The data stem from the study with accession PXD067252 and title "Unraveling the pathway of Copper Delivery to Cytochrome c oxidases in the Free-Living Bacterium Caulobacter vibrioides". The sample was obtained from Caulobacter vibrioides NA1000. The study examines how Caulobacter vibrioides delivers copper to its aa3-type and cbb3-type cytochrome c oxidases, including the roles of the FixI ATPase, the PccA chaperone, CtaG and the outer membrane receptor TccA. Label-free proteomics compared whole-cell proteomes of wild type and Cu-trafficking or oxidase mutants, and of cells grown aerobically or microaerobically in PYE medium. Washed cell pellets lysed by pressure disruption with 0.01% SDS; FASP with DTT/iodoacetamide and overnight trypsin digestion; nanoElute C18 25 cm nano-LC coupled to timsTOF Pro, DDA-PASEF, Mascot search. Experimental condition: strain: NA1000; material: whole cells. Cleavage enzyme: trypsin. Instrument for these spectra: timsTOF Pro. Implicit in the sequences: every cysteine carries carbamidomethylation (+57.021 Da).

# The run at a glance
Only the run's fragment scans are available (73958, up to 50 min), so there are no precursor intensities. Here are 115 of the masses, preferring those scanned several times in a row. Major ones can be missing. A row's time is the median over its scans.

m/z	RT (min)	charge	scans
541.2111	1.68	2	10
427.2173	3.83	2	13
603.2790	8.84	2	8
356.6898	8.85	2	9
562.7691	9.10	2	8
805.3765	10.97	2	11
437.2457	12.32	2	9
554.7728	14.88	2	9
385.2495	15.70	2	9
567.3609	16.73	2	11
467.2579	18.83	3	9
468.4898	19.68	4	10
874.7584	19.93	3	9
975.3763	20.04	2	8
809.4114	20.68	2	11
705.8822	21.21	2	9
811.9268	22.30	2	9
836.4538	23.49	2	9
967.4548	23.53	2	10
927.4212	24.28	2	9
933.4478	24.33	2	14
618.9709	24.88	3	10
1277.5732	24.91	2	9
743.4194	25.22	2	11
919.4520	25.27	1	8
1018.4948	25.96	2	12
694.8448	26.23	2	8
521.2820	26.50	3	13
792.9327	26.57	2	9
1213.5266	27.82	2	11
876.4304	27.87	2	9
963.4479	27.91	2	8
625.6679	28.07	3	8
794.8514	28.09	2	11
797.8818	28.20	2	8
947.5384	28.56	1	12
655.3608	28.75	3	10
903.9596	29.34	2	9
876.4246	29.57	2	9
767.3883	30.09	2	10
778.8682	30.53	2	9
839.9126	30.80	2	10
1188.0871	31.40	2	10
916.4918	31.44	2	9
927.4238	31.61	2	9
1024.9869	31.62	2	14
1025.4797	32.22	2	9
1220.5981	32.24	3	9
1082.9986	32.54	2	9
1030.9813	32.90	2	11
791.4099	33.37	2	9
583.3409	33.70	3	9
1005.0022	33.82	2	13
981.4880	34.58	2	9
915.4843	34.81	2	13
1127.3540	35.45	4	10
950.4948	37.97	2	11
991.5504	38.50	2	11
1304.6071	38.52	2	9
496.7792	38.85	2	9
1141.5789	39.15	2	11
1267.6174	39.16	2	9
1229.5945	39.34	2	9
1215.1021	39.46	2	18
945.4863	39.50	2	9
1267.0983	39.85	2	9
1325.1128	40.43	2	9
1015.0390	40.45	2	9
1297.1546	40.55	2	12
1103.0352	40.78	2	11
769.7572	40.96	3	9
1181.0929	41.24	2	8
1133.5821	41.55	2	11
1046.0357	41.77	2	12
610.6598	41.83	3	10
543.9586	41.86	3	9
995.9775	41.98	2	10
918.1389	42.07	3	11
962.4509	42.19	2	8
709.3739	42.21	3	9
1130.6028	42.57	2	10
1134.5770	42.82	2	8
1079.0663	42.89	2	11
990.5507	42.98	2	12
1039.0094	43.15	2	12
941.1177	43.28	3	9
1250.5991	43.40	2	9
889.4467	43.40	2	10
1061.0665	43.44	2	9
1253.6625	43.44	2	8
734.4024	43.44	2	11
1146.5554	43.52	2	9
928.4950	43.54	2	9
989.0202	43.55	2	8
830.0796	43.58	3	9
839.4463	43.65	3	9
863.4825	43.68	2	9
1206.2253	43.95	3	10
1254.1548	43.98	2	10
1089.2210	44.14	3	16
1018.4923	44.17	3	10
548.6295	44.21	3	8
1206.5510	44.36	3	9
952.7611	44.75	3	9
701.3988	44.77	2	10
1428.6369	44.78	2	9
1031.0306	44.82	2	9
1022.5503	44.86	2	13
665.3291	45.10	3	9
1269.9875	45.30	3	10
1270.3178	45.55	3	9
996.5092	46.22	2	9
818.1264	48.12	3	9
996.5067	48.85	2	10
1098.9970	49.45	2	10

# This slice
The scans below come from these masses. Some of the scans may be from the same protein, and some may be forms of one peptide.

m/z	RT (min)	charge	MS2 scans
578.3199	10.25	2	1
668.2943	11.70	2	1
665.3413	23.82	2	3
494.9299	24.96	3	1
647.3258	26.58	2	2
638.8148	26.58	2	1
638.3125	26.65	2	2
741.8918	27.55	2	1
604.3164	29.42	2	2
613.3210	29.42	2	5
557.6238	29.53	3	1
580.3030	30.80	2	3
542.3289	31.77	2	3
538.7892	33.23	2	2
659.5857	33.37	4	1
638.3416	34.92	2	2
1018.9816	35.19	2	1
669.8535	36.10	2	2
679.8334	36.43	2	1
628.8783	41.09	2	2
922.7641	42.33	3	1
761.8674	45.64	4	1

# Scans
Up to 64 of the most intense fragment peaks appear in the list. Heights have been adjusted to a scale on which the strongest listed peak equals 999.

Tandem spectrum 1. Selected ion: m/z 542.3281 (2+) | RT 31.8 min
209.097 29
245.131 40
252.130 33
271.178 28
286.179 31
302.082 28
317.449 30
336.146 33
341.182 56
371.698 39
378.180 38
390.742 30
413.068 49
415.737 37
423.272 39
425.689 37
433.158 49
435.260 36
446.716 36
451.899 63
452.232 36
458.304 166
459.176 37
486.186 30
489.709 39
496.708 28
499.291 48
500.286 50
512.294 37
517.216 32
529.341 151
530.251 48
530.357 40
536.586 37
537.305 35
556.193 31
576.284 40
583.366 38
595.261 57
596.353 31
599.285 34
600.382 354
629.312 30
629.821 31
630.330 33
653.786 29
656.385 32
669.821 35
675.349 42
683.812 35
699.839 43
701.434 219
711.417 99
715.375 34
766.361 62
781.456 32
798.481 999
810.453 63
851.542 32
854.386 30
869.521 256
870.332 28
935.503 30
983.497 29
Peptide call: TLAPTAAAVIR (very high, 99%)
Peaks accounted for:
| m/z | ion |
|---|---|
| 458.304 | y4 |
| 529.341 | y5 |
| 600.382 | y6 |
| 701.434 | y7 |
| 798.481 | y8 |
| 869.521 | y9 |
| 435.260 | y9 2+ |
| 286.179 | b3 |
| 271.178 | y2-NH3 |
| 583.366 | y6-NH3 |
| 781.456 | y8-NH3 |
| 390.742 | y8-H2O 2+ |
| 537.305 | b6-H2O |
| 341.182 | int(APTA) |

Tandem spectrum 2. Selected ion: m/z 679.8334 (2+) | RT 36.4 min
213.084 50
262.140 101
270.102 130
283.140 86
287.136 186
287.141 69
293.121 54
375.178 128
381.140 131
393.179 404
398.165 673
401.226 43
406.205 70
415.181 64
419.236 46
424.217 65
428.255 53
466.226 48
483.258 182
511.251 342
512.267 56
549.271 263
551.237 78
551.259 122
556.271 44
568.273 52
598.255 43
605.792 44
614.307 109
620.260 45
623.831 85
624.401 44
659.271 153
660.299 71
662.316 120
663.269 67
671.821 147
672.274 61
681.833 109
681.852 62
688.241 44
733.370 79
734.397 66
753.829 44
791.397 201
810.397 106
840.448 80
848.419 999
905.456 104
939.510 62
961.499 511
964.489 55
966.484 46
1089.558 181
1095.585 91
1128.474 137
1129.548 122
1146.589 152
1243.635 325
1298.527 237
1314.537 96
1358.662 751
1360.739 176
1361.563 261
Peptide call: DPGQLGLEGVMDK (very high, 99%)
Peaks accounted for:
| m/z | ion |
|---|---|
| 262.140 | y2 |
| 393.179 | y3 |
| 549.271 | y5 |
| 791.397 | y7 |
| 848.419 | y8 |
| 961.499 | y9 |
| 1089.558 | y10 |
| 1146.589 | y11 |
| 1243.635 | y12 |
| 213.084 | b2 |
| 398.165 | b4 |
| 511.251 | b5 |
| 568.273 | b6 |
| 810.397 | b8 |
| 966.484 | b10 |
| 660.299 | y6-H2O |
| 1129.548 | y11-NH3 |
| 381.140 | b4-NH3 |
| 551.237 | b6-NH3 |
| 483.258 | a5 |
| 1358.662 | precursor |
| 283.140 | int(PGQ) |

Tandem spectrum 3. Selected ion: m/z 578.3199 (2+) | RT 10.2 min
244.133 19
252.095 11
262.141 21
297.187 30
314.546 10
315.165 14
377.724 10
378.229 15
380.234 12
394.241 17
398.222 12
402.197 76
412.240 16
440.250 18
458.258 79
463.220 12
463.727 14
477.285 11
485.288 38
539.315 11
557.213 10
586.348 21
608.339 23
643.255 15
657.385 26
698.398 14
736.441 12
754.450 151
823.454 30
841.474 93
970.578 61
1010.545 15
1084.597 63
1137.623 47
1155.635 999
Peptide call: ADKSPAKPVDK (very high, 99%)
Peaks accounted for:
| m/z | ion |
|---|---|
| 262.141 | y2 |
| 458.258 | y4 |
| 586.348 | y5 |
| 657.385 | y6 |
| 754.450 | y7 |
| 377.724 | y7 2+ |
| 841.474 | y8 |
| 485.288 | y9 2+ |
| 1084.597 | y10 |
| 315.165 | b3 |
| 402.197 | b4 |
| 398.222 | b8 2+ |
| 244.133 | y2-H2O |
| 440.250 | y4-H2O |
| 736.441 | y7-H2O |
| 823.454 | y8-H2O |
| 412.240 | y8-H2O 2+ |
| 1155.635 | precursor |
| 394.241 | int(PAKP) |
| 608.339 | int(PAKPVD) |

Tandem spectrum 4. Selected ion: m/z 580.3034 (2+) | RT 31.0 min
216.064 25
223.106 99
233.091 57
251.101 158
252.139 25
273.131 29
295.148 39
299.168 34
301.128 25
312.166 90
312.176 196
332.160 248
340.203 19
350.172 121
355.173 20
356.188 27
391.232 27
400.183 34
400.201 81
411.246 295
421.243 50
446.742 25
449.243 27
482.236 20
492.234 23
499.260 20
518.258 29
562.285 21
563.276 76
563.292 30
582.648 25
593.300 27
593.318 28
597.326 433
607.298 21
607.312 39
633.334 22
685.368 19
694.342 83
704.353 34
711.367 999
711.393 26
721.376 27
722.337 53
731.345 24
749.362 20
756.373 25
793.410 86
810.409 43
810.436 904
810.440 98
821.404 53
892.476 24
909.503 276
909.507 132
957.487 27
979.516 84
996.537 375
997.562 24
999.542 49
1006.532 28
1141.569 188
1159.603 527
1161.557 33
Peptide call: YSVVNWVHR (very high, 99%)
Peaks accounted for:
| m/z | ion |
|---|---|
| 312.176 | y2 |
| 411.246 | y3 |
| 597.326 | y4 |
| 299.168 | y4 2+ |
| 711.367 | y5 |
| 356.188 | y5 2+ |
| 810.436 | y6 |
| 909.507 | y7 |
| 996.537 | y8 |
| 251.101 | b2 |
| 350.172 | b3 |
| 449.243 | b4 |
| 563.276 | b5 |
| 749.362 | b6 |
| 295.148 | y2-NH3 |
| 694.342 | y5-NH3 |
| 793.410 | y6-NH3 |
| 892.476 | y7-NH3 |
| 446.742 | y7-NH3 2+ |
| 979.516 | y8-NH3 |
| 233.091 | b2-H2O |
| 332.160 | b3-H2O |
| 731.345 | b6-H2O |
| 223.106 | a2 |
| 421.243 | a4 |
| 1159.603 | precursor |
| 301.128 | int(NW) |

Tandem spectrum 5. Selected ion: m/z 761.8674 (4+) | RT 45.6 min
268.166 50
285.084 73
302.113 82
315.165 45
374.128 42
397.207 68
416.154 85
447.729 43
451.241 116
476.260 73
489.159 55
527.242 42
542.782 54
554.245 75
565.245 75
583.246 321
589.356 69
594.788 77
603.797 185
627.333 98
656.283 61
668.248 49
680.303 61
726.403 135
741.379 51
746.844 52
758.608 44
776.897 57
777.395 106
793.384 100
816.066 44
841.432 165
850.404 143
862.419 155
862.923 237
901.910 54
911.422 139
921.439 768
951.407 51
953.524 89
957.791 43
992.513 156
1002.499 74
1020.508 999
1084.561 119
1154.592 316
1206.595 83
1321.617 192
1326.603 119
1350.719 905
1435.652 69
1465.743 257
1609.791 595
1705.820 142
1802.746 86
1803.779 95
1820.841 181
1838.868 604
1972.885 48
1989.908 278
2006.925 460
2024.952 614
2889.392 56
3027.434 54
Peptide call: SADTAHPLGAVWDNGSDPVAELDHLMAVR (very high, 99%)
Peaks accounted for:
| m/z | ion |
|---|---|
| 476.260 | y4 |
| 589.356 | y5 |
| 726.403 | y6 |
| 841.432 | y7 |
| 1154.592 | y10 |
| 627.333 | y11 2+ |
| 1350.719 | y12 |
| 1465.743 | y13 |
| 776.897 | y14 2+ |
| 1609.791 | y15 |
| 862.419 | y16 2+ |
| 1838.868 | y17 |
| 2024.952 | y18 |
| 583.246 | b6 |
| 680.303 | b7 |
| 793.384 | b8 |
| 850.404 | b9 |
| 921.439 | b10 |
| 1020.508 | b11 |
| 1206.595 | b12 |
| 603.797 | b12 2+ |
| 1321.617 | b13 |
| 1435.652 | b14 |
| 746.844 | b15 2+ |
| 1705.820 | y16-H2O |
| 1820.841 | y17-H2O |
| 911.422 | y17-NH3 2+ |
| 2006.925 | y18-H2O |
| 565.245 | b6-H2O |
| 1002.499 | b11-H2O |
| 594.788 | b12-H2O 2+ |
| 992.513 | a11 |
| 268.166 | int(PLG) |
| 302.113 | int(WD) |
| 374.128 | int(DNGS) |
| 397.207 | int(PVAE) |
| 416.154 | int(WDN) |
| 777.395 | y14 2+ 13C |
| 862.923 | y16 2+ 13C |

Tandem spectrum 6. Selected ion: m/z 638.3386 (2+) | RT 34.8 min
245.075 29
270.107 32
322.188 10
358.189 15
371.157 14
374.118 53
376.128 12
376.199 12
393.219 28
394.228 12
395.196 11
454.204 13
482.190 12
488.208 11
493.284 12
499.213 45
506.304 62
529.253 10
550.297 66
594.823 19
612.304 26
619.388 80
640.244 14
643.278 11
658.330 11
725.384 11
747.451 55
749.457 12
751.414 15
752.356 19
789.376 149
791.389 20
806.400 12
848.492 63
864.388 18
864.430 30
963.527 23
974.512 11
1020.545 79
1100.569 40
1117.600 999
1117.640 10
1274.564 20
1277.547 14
Peptide call: SAPGDTQIIAFR (very high, 99%)
Peaks accounted for:
| m/z | ion |
|---|---|
| 322.188 | y2 |
| 393.219 | y3 |
| 506.304 | y4 |
| 619.388 | y5 |
| 747.451 | y6 |
| 848.492 | y7 |
| 963.527 | y8 |
| 1020.545 | y9 |
| 1117.600 | y10 |
| 594.823 | y11 2+ |
| 376.199 | y3-NH3 |
| 1100.569 | y10-NH3 |
| 550.297 | y10-H2O 2+ |
| 752.356 | b8-H2O |
| 270.107 | int(PGD) |
| 371.157 | int(PGDT) |
| 499.213 | int(PGDTQ) |

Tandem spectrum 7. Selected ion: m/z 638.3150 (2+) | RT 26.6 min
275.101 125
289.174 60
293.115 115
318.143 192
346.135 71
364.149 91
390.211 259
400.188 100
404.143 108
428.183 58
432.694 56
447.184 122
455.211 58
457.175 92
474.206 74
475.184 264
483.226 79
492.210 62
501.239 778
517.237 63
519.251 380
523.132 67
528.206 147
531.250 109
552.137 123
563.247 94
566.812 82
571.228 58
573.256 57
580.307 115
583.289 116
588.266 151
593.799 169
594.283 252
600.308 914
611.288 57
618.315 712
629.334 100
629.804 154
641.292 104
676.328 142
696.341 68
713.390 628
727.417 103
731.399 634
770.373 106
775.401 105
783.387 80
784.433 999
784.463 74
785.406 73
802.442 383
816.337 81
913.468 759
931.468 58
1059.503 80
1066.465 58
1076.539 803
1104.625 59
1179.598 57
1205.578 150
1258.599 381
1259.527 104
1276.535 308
Peptide call: AQYEALVE[-18.0106]TNR (high, 85%)
Peaks accounted for:
| m/z | ion |
|---|---|
| 390.211 | y3 |
| 501.239 | y4 |
| 600.308 | y5 |
| 713.390 | y6 |
| 784.433 | y7 |
| 913.468 | y8 |
| 1076.539 | y9 |
| 492.210 | b4 |
| 563.247 | b5 |
| 676.328 | b6 |
| 775.401 | b7 |
| 483.226 | y4-H2O |
| 583.289 | y5-NH3 |
| 1059.503 | y9-NH3 |
| 593.799 | y10-H2O 2+ |
| 594.283 | y10-NH3 2+ |
| 346.135 | b3-NH3 |
| 474.206 | b4-H2O |
| 475.184 | b4-NH3 |
| 629.804 | precursor-NH3 2+ |
| 275.101 | int(YE-H2O) |
| 293.115 | int(YE) |
| 364.149 | int(YEA) |

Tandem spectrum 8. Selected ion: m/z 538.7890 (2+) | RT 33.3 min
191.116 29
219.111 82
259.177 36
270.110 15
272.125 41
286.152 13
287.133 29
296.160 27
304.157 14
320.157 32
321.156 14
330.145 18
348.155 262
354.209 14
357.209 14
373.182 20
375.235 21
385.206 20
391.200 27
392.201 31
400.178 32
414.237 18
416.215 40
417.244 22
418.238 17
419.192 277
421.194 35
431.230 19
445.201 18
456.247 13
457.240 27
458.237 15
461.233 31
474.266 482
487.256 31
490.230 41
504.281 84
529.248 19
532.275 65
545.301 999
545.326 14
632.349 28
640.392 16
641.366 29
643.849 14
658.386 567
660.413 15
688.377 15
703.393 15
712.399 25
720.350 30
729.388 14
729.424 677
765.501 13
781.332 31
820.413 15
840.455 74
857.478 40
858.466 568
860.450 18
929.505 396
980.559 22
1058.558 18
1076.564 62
Peptide call: FAEAIAGLER (very high, 99%)
Peaks accounted for:
| m/z | ion |
|---|---|
| 304.157 | y2 |
| 417.244 | y3 |
| 474.266 | y4 |
| 545.301 | y5 |
| 658.386 | y6 |
| 729.424 | y7 |
| 858.466 | y8 |
| 929.505 | y9 |
| 219.111 | b2 |
| 348.155 | b3 |
| 419.192 | b4 |
| 532.275 | b5 |
| 286.152 | y2-H2O |
| 287.133 | y2-NH3 |
| 457.240 | y4-NH3 |
| 641.366 | y6-NH3 |
| 712.399 | y7-NH3 |
| 840.455 | y8-H2O |
| 456.247 | y9-H2O 2+ |
| 330.145 | b3-H2O |
| 191.116 | a2 |
| 320.157 | a3 |
| 391.200 | a4 |
| 504.281 | a5 |
| 1076.564 | precursor |
| 272.125 | int(AEA) |
| 385.206 | int(AEAI) |

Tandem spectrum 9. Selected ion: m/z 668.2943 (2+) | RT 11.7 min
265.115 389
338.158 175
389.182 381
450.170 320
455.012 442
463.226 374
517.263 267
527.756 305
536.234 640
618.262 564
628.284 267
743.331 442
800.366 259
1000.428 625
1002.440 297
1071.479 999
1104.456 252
Peptide call: TYAAEGDGHEASK (moderate, 75%)
Peaks accounted for:
| m/z | ion |
|---|---|
| 743.331 | y7 |
| 800.366 | y8 |
| 1000.428 | y10 |
| 1071.479 | y11 |
| 265.115 | b2 |
| 536.234 | b5 |
| 389.182 | b4-H2O |

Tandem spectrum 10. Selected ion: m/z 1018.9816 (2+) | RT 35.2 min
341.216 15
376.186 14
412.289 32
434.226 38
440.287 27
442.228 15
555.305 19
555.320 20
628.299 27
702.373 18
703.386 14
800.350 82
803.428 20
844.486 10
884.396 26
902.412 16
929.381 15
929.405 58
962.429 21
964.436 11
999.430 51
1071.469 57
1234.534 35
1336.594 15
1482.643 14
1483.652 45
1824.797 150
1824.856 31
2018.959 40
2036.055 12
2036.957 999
Peptide call: LVGGIDFTYAAEGDGHEASK (very high, 99%)
Peaks accounted for:
| m/z | ion |
|---|---|
| 434.226 | y4 |
| 628.299 | y6 |
| 800.350 | y8 |
| 929.405 | y9 |
| 1071.469 | y11 |
| 1234.534 | y12 |
| 1482.643 | y14 |
| 884.396 | y17 2+ |
| 1824.797 | y18 |
| 962.429 | y19 2+ |
| 440.287 | b5 |
| 555.320 | b6 |
| 702.373 | b7 |
| 803.428 | b8 |
| 902.412 | b18 2+ |
| 412.289 | a5 |
| 2036.957 | precursor |
| 376.186 | int(IDF) |

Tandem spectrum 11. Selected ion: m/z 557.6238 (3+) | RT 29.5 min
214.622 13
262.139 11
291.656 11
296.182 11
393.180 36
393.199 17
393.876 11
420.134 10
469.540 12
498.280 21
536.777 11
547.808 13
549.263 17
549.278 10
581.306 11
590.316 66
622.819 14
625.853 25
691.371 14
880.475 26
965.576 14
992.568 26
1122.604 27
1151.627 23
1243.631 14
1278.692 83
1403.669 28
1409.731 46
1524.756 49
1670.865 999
Against scan 2, the neutral mass is about 312.20 Da heavier. Shared peaks include that scan's y2, y3 and y12. Moved by the same mass: that scan's b6 to 880.475 (b8 here), b8 to 1122.604 (b10 here), b10 to 1278.692 (b12 here).
Peptide call: RRDPGQLGLEGVMDK (very high, 99%)
Peaks accounted for:
| m/z | ion |
|---|---|
| 262.139 | y2 |
| 393.180 | y3 |
| 1243.631 | y12 |
| 214.622 | b3 2+ |
| 291.656 | b5 2+ |
| 880.475 | b8 |
| 1122.604 | b10 |
| 590.316 | b11 2+ |
| 1278.692 | b12 |
| 1409.731 | b13 |
| 1524.756 | b14 |
| 296.182 | b2-NH3 |
| 581.306 | b11-H2O 2+ |
| 1670.865 | precursor |

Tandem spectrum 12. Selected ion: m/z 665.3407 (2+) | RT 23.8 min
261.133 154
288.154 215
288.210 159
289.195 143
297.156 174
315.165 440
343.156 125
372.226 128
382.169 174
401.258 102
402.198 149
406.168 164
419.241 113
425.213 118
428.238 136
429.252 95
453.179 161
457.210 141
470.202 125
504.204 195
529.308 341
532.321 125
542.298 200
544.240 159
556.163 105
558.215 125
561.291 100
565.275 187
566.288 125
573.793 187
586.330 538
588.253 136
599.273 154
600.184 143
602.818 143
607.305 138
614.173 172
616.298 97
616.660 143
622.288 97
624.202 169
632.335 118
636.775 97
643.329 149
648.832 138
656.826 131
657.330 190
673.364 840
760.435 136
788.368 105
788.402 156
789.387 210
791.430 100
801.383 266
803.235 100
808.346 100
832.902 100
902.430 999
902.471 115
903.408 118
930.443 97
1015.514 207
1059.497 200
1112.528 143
Peptide call: VTNLNDSGPGSLR (very high, 99%)
Peaks accounted for:
| m/z | ion |
|---|---|
| 529.308 | y5 |
| 586.330 | y6 |
| 673.364 | y7 |
| 788.402 | y8 |
| 902.430 | y9 |
| 1015.514 | y10 |
| 565.275 | y11 2+ |
| 315.165 | b3 |
| 542.298 | b5 |
| 657.330 | b6 |
| 801.383 | b8 |
| 1112.528 | y11-NH3 |
| 607.305 | y12-NH3 2+ |
| 297.156 | b3-H2O |
| 656.826 | precursor-NH3 2+ |

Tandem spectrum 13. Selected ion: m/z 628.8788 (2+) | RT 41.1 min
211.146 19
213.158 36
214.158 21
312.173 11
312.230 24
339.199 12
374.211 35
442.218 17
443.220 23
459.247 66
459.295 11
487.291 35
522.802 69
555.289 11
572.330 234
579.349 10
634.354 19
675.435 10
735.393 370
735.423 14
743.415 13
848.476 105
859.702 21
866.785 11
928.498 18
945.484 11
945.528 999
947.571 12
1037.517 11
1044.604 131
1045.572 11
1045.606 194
Peptide call: VIVPIYIFHR (very high, 99%)
Peaks accounted for:
| m/z | ion |
|---|---|
| 312.173 | y2 |
| 459.247 | y3 |
| 572.330 | y4 |
| 735.393 | y5 |
| 848.476 | y6 |
| 945.528 | y7 |
| 1044.604 | y8 |
| 522.802 | y8 2+ |
| 579.349 | y9 2+ |
| 213.158 | b2 |
| 312.230 | b3 |
| 442.218 | y3-NH3 |
| 928.498 | y7-NH3 |
| 211.146 | int(PI) |
| 487.291 | int(PIYI) |
| 634.354 | int(PIYIF) |

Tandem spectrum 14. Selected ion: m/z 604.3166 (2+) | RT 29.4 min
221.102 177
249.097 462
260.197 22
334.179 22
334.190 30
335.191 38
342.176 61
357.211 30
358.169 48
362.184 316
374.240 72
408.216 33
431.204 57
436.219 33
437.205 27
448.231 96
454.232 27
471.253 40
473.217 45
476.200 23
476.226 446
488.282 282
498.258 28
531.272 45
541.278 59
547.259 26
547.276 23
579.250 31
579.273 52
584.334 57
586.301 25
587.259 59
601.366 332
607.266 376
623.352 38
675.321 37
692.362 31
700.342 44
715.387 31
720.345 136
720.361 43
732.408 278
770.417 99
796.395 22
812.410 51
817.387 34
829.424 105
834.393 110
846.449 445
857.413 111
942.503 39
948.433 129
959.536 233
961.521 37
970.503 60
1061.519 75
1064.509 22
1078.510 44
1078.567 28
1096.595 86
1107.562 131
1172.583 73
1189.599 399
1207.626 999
Peptide call: [-18.0106]-EHLNMLNNLK (moderate, 75%)
Peaks accounted for:
| m/z | ion |
|---|---|
| 260.197 | y2 |
| 374.240 | y3 |
| 488.282 | y4 |
| 601.366 | y5 |
| 732.408 | y6 |
| 846.449 | y7 |
| 959.536 | y8 |
| 1096.595 | y9 |
| 249.097 | b2 |
| 362.184 | b3 |
| 476.226 | b4 |
| 607.266 | b5 |
| 720.345 | b6 |
| 834.393 | b7 |
| 948.433 | b8 |
| 1061.519 | b9 |
| 357.211 | y3-NH3 |
| 471.253 | y4-NH3 |
| 715.387 | y6-NH3 |
| 829.424 | y7-NH3 |
| 942.503 | y8-NH3 |
| 221.102 | a2 |
| 334.190 | a3 |
| 448.231 | a4 |
| 579.273 | a5 |
| 1207.626 | precursor |
| 342.176 | int(LNN) |
| 473.217 | int(NMLN) |

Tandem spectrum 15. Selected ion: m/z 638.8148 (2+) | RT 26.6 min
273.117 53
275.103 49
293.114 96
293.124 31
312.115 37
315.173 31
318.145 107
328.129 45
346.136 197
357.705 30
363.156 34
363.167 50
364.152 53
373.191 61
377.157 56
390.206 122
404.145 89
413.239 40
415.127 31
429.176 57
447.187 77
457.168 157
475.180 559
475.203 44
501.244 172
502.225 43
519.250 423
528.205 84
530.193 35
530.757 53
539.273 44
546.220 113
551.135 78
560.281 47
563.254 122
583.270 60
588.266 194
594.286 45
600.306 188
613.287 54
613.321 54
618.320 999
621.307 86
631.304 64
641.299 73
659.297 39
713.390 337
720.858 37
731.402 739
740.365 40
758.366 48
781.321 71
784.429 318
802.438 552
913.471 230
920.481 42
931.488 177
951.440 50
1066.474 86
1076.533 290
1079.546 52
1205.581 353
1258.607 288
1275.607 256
Peptide call: AQ[-17.0265]YEALVETNR (moderate, 70%)
Peaks accounted for:
| m/z | ion |
|---|---|
| 390.206 | y3 |
| 519.250 | y4 |
| 618.320 | y5 |
| 731.402 | y6 |
| 802.438 | y7 |
| 931.488 | y8 |
| 1205.581 | y10 |
| 346.136 | b3 |
| 475.180 | b4 |
| 546.220 | b5 |
| 659.297 | b6 |
| 758.366 | b7 |
| 501.244 | y4-H2O |
| 502.225 | y4-NH3 |
| 600.306 | y5-H2O |
| 713.390 | y6-H2O |
| 784.429 | y7-H2O |
| 913.471 | y8-H2O |
| 1076.533 | y9-H2O |
| 539.273 | y9-NH3 2+ |
| 594.286 | y10-H2O 2+ |
| 328.129 | b3-H2O |
| 457.168 | b4-H2O |
| 528.205 | b5-H2O |
| 641.299 | b6-H2O |
| 740.365 | b7-H2O |
| 318.145 | a3 |
| 447.187 | a4 |
| 631.304 | a6 |
| 275.103 | int(Q[-17.0265]Y) |
| 293.114 | int(YE) |
| 364.152 | int(YEA) |
| 404.145 | int(Q[-17.0265]YE) |
| 413.239 | int(EALV) |

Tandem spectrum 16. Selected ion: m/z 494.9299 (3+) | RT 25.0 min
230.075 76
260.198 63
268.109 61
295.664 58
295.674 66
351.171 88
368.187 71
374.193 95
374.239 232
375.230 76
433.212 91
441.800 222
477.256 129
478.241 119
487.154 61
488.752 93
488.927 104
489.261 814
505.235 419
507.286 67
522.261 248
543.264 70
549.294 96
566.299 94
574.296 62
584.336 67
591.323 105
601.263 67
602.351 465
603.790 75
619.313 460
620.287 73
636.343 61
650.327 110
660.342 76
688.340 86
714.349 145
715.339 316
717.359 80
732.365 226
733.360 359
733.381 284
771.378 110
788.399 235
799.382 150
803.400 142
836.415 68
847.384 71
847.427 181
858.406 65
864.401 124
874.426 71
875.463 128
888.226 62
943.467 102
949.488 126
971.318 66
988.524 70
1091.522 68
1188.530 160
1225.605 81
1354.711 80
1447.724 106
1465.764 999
Peptide call: QKEHLNMLN[+0.9840]NLK (high, 95%) or QKEHLNMLNN[+0.9840]LK (very low, 5%)
Same sequence; the site is what is uncertain.
Peaks accounted for under the best match:
| m/z | ion |
|---|---|
| 260.198 | y2 |
| 374.239 | y3 |
| 489.261 | y4 |
| 602.351 | y5 |
| 733.381 | y6 |
| 847.427 | y7 |
| 549.294 | y9 2+ |
| 1354.711 | y11 |
| 636.343 | b5 |
| 368.187 | b3-H2O |
| 619.313 | b5-NH3 |
| 732.365 | b6-H2O |
| 733.360 | b6-NH3 |
| 864.401 | b7-NH3 |
| 488.752 | b8-H2O 2+ |
| 1091.522 | b9-H2O |
| 603.790 | b10-NH3 2+ |
| 488.927 | precursor-H2O 3+ |

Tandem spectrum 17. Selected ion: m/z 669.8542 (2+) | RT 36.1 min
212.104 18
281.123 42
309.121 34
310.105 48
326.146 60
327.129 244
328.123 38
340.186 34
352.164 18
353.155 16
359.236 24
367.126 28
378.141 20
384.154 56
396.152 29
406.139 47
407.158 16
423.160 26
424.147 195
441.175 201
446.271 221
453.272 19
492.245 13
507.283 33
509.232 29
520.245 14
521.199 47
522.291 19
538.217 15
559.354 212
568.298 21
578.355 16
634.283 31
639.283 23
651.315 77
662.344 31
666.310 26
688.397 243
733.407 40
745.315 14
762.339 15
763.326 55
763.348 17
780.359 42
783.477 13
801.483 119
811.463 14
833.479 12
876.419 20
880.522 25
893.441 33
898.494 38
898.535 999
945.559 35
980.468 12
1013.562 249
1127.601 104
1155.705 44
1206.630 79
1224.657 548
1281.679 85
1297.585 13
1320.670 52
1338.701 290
Peptide call: GGPNDPIEISLAR (very high, 99%)
Peaks accounted for:
| m/z | ion |
|---|---|
| 359.236 | y3 |
| 446.271 | y4 |
| 559.354 | y5 |
| 688.397 | y6 |
| 801.483 | y7 |
| 898.535 | y8 |
| 1013.562 | y9 |
| 507.283 | y9 2+ |
| 1127.601 | y10 |
| 1224.657 | y11 |
| 1281.679 | y12 |
| 212.104 | b3 |
| 326.146 | b4 |
| 441.175 | b5 |
| 538.217 | b6 |
| 651.315 | b7 |
| 780.359 | b8 |
| 893.441 | b9 |
| 980.468 | b10 |
| 783.477 | y7-H2O |
| 880.522 | y8-H2O |
| 1206.630 | y11-H2O |
| 309.121 | b4-NH3 |
| 423.160 | b5-H2O |
| 424.147 | b5-NH3 |
| 521.199 | b6-NH3 |
| 634.283 | b7-NH3 |
| 762.339 | b8-H2O |
| 763.326 | b8-NH3 |
| 876.419 | b9-NH3 |
| 1338.701 | precursor |
| 327.129 | int(PND) |
| 340.186 | int(PIE) |
| 384.154 | int(GPND) |
| 453.272 | int(PIEI) |
| 666.310 | int(PNDPIE) |

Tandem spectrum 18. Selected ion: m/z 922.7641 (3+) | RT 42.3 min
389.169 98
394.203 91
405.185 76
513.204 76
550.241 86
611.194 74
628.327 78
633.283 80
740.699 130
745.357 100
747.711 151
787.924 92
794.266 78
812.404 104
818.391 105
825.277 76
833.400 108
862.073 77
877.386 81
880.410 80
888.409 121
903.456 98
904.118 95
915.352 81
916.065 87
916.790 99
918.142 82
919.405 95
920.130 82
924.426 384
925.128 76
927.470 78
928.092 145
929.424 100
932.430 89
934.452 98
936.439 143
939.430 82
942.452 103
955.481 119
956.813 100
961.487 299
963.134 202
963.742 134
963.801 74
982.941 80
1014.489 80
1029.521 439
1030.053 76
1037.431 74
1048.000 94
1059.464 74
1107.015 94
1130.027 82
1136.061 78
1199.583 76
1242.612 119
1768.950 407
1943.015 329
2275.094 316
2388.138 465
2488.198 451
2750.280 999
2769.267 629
Peptide call: DYVNGCDSSPVAFVEGLYVRPEHR (high, 90%)
Peaks accounted for:
| m/z | ion |
|---|---|
| 628.327 | y10 2+ |
| 1768.950 | y15 |
| 1943.015 | y17 |
| 1029.521 | y18 2+ |
| 2275.094 | y20 |
| 2488.198 | y22 |

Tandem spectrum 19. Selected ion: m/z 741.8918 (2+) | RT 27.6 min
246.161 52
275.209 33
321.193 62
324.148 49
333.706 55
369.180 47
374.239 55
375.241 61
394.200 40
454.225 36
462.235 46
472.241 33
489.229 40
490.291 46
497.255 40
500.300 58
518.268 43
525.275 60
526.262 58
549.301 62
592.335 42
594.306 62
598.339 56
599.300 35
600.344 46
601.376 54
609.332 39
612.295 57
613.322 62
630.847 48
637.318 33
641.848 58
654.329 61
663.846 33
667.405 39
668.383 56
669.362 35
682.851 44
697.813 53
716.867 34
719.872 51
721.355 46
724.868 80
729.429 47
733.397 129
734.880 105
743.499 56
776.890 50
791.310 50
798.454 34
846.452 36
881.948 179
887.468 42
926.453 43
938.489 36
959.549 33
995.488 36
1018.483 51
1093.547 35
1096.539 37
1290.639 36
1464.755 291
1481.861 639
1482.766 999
Peptide call: Q[+0.9840]KEHLNMLNNLK (low, 50%)
Peaks accounted for:
| m/z | ion |
|---|---|
| 374.239 | y3 |
| 601.376 | y5 |
| 846.452 | y7 |
| 959.549 | y8 |
| 613.322 | y10 2+ |
| 637.318 | b5 |
| 995.488 | b8 |
| 612.295 | b10 2+ |
| 369.180 | b3-H2O |
| 609.332 | a5 |
| 1482.766 | precursor |

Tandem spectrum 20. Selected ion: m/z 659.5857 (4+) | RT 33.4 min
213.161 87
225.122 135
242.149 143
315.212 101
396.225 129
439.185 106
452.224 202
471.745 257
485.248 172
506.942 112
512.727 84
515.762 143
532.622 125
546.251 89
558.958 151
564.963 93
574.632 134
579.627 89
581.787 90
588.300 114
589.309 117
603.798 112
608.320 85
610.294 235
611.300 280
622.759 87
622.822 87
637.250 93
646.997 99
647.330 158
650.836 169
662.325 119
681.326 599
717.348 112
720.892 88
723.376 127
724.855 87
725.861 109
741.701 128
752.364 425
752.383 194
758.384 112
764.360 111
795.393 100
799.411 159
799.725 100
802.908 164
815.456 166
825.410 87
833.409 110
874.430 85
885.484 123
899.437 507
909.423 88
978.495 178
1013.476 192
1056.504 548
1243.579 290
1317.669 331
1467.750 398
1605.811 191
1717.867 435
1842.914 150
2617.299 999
Peptide call: QLATHEIGHSIGLQHNFAASAYGGR (high, 90%)
Peaks accounted for:
| m/z | ion |
|---|---|
| 452.224 | y4 |
| 610.294 | y6 |
| 681.326 | y7 |
| 752.364 | y8 |
| 899.437 | y9 |
| 1013.476 | y10 |
| 724.855 | y14 2+ |
| 1842.914 | y18 |
| 978.495 | y19 2+ |
| 242.149 | b2 |
| 622.822 | b12 2+ |
| 579.627 | b16 3+ |
| 225.122 | b2-NH3 |
| 396.225 | b4-H2O |
| 662.325 | b6-H2O |
| 833.409 | b8-NH3 |
| 485.248 | b9-H2O 2+ |
| 1467.750 | b14-H2O |
| 1605.811 | b15-NH3 |
| 802.908 | b15-H2O 2+ |

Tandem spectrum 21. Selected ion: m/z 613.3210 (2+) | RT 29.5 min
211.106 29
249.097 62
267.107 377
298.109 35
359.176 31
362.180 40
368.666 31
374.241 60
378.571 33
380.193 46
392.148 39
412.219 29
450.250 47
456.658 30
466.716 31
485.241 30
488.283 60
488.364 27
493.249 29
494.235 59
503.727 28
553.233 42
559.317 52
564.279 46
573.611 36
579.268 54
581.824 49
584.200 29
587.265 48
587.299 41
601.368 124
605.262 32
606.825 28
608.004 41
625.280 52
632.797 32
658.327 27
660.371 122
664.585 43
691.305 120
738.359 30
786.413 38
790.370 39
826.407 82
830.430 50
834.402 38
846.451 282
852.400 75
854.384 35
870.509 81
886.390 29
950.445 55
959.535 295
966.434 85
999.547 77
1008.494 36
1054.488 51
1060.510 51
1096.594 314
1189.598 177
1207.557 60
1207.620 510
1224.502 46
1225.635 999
Peptide call: EHLNMLNNLK (very high, 99%)
Peaks accounted for:
| m/z | ion |
|---|---|
| 374.241 | y3 |
| 488.283 | y4 |
| 601.368 | y5 |
| 846.451 | y7 |
| 959.535 | y8 |
| 1096.594 | y9 |
| 267.107 | b2 |
| 380.193 | b3 |
| 494.235 | b4 |
| 625.280 | b5 |
| 738.359 | b6 |
| 852.400 | b7 |
| 249.097 | b2-H2O |
| 362.180 | b3-H2O |
| 834.402 | b7-H2O |
| 1225.635 | precursor |
| 359.176 | int(LNM) |

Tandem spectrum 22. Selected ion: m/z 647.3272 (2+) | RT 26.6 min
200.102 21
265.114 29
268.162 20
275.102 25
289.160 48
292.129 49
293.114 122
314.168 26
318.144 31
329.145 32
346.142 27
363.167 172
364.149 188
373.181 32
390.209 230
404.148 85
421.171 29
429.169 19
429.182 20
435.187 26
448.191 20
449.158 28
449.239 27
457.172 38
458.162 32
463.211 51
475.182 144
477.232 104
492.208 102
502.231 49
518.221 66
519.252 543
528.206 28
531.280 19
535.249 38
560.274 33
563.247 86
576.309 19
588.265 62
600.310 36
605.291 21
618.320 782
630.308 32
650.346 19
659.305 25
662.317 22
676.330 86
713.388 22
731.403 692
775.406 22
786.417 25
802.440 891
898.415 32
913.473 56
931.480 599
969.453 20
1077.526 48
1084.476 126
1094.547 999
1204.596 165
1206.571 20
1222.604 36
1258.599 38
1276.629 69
Relative to scan 7, this peptide measures about 18.02 Da heavier. The peaks in common include that scan's b4, b5, b6, b7 and y3. Shifted by that mass: that scan's y4 to 519.252, y5 to 618.320, y6 to 731.403, y7 to 802.440, y8 to 931.480.
Peptide call: AQYEALVETNR (very high, 99%)
Peaks accounted for:
| m/z | ion |
|---|---|
| 289.160 | y2 |
| 390.209 | y3 |
| 519.252 | y4 |
| 618.320 | y5 |
| 731.403 | y6 |
| 802.440 | y7 |
| 931.480 | y8 |
| 1094.547 | y9 |
| 1222.604 | y10 |
| 200.102 | b2 |
| 363.167 | b3 |
| 492.208 | b4 |
| 563.247 | b5 |
| 676.330 | b6 |
| 775.406 | b7 |
| 373.181 | y3-NH3 |
| 502.231 | y4-NH3 |
| 600.310 | y5-H2O |
| 713.388 | y6-H2O |
| 913.473 | y8-H2O |
| 1077.526 | y9-NH3 |
| 1204.596 | y10-H2O |
| 346.142 | b3-NH3 |
| 475.182 | b4-NH3 |
| 659.305 | b6-NH3 |
| 535.249 | a5 |
| 275.102 | int(YE-H2O) |
| 292.129 | int(QY) |
| 293.114 | int(YE) |
| 314.168 | int(EAL) |
| 364.149 | int(YEA) |
| 421.171 | int(QYE) |
| 477.232 | int(YEAL) |

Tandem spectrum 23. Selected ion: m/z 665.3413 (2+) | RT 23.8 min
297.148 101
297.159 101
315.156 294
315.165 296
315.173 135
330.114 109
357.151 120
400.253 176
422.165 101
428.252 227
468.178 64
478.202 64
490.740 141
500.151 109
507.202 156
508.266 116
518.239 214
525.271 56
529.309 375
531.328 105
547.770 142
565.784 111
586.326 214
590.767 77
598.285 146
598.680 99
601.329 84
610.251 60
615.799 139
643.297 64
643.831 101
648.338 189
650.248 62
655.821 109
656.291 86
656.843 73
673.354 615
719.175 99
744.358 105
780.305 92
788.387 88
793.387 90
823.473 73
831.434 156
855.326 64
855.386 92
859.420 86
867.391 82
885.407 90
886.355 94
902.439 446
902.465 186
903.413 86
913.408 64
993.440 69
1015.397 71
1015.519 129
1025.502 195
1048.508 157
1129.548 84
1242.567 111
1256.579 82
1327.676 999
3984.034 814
The same precursor as scan 12 and at about the same time. Recurring here: scan 12's b3, y5, y6, y7, y8, y9 and y10.
Peptide call: VTNLNDSGPGSLR (very high, 99%)
Peaks accounted for:
| m/z | ion |
|---|---|
| 529.309 | y5 |
| 586.326 | y6 |
| 673.354 | y7 |
| 788.387 | y8 |
| 902.439 | y9 |
| 1015.519 | y10 |
| 508.266 | y10 2+ |
| 1129.548 | y11 |
| 615.799 | y12 2+ |
| 315.165 | b3 |
| 428.252 | b4 |
| 744.358 | b7 |
| 885.407 | y9-NH3 |
| 297.159 | b3-H2O |
| 525.271 | b5-NH3 |
| 400.253 | a4 |

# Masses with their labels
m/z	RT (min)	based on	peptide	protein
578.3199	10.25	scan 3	ADKSPAKPVDK	Zinc-dependent metalloprotease, MMP subfamily 2 (A0A0H3CF07)
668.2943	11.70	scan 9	TYAAEGDGHEASK (uncertain)	Zinc-dependent metalloprotease, MMP subfamily 2 (A0A0H3CF07), if the peptide is right
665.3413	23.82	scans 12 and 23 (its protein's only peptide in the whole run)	VTNLNDSGPGSLR	Pectate lyase (A0A0H3CB70) (rests on one peptide)
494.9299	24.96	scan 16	QKEHLNMLN[+0.9840]NLK (site uncertain)	Sec translocon accessory complex subunit YajC (A0A0H3CB17)
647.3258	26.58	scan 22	AQYEALVETNR	-
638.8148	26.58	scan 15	AQ[-17.0265]YEALVETNR (uncertain)	-
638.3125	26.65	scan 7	AQYEALVE[-18.0106]TNR	-
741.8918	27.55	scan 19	Q[+0.9840]KEHLNMLNNLK (uncertain)	Sec translocon accessory complex subunit YajC (A0A0H3CB17), if the peptide is right
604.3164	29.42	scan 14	[-18.0106]-EHLNMLNNLK (uncertain)	Sec translocon accessory complex subunit YajC (A0A0H3CB17), if the peptide is right
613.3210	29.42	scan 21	EHLNMLNNLK	Sec translocon accessory complex subunit YajC (A0A0H3CB17)
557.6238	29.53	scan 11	RRDPGQLGLEGVMDK	Zinc-dependent metalloprotease, MMP subfamily 2 (A0A0H3CF07)
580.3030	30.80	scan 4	YSVVNWVHR	Zinc-dependent metalloprotease, MMP subfamily 2 (A0A0H3CF07)
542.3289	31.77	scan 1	TLAPTAAAVIR	Zinc-dependent metalloprotease, MMP subfamily 2 (A0A0H3CF07)
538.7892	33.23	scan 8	FAEAIAGLER	Zinc-dependent metalloprotease, MMP subfamily 2 (A0A0H3CF07)
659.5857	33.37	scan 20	QLATHEIGHSIGLQHNFAASAYGGR	Zinc-dependent metalloprotease, MMP subfamily 2 (A0A0H3CF07)
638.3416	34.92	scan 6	SAPGDTQIIAFR	Zinc-dependent metalloprotease, MMP subfamily 2 (A0A0H3CF07)
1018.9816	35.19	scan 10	LVGGIDFTYAAEGDGHEASK	Zinc-dependent metalloprotease, MMP subfamily 2 (A0A0H3CF07)
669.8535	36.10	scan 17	GGPNDPIEISLAR	Zinc-dependent metalloprotease, MMP subfamily 2 (A0A0H3CF07)
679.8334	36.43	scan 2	DPGQLGLEGVMDK	Zinc-dependent metalloprotease, MMP subfamily 2 (A0A0H3CF07)
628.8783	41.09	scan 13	VIVPIYIFHR	Zinc-dependent metalloprotease, MMP subfamily 2 (A0A0H3CF07)
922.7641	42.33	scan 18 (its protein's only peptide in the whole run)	DYVNGCDSSPVAFVEGLYVRPEHR	Aminoglycoside N(6')-acetyltransferase type 1 (A0A0H3CDQ7) (rests on one peptide)
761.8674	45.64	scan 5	SADTAHPLGAVWDNGSDPVAELDHLMAVR	Zinc-dependent metalloprotease, MMP subfamily 2 (A0A0H3CF07)

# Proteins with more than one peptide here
- Scans 1, 2, 3, 4, 5, 6, 8, 10, 11, 13, 17 and 20: 12 peptides of Zinc-dependent metalloprotease, MMP subfamily 2 (CCNA_03467, A0A0H3CF07). These scans cover residues 25-45, 97-108, 355-363, 413-425, 428-452, 527-555, 579-588, 597-616, 703-717 and 755-765 of its 834 residues. Scan 9 may belong here too.
- Scans 16 and 21: 2 peptides of Sec translocon accessory complex subunit YajC (CCNA_02071, A0A0H3CB17). These scans cover residues 35-46 of its 103 residues. Scans 14 and 19 may belong here too.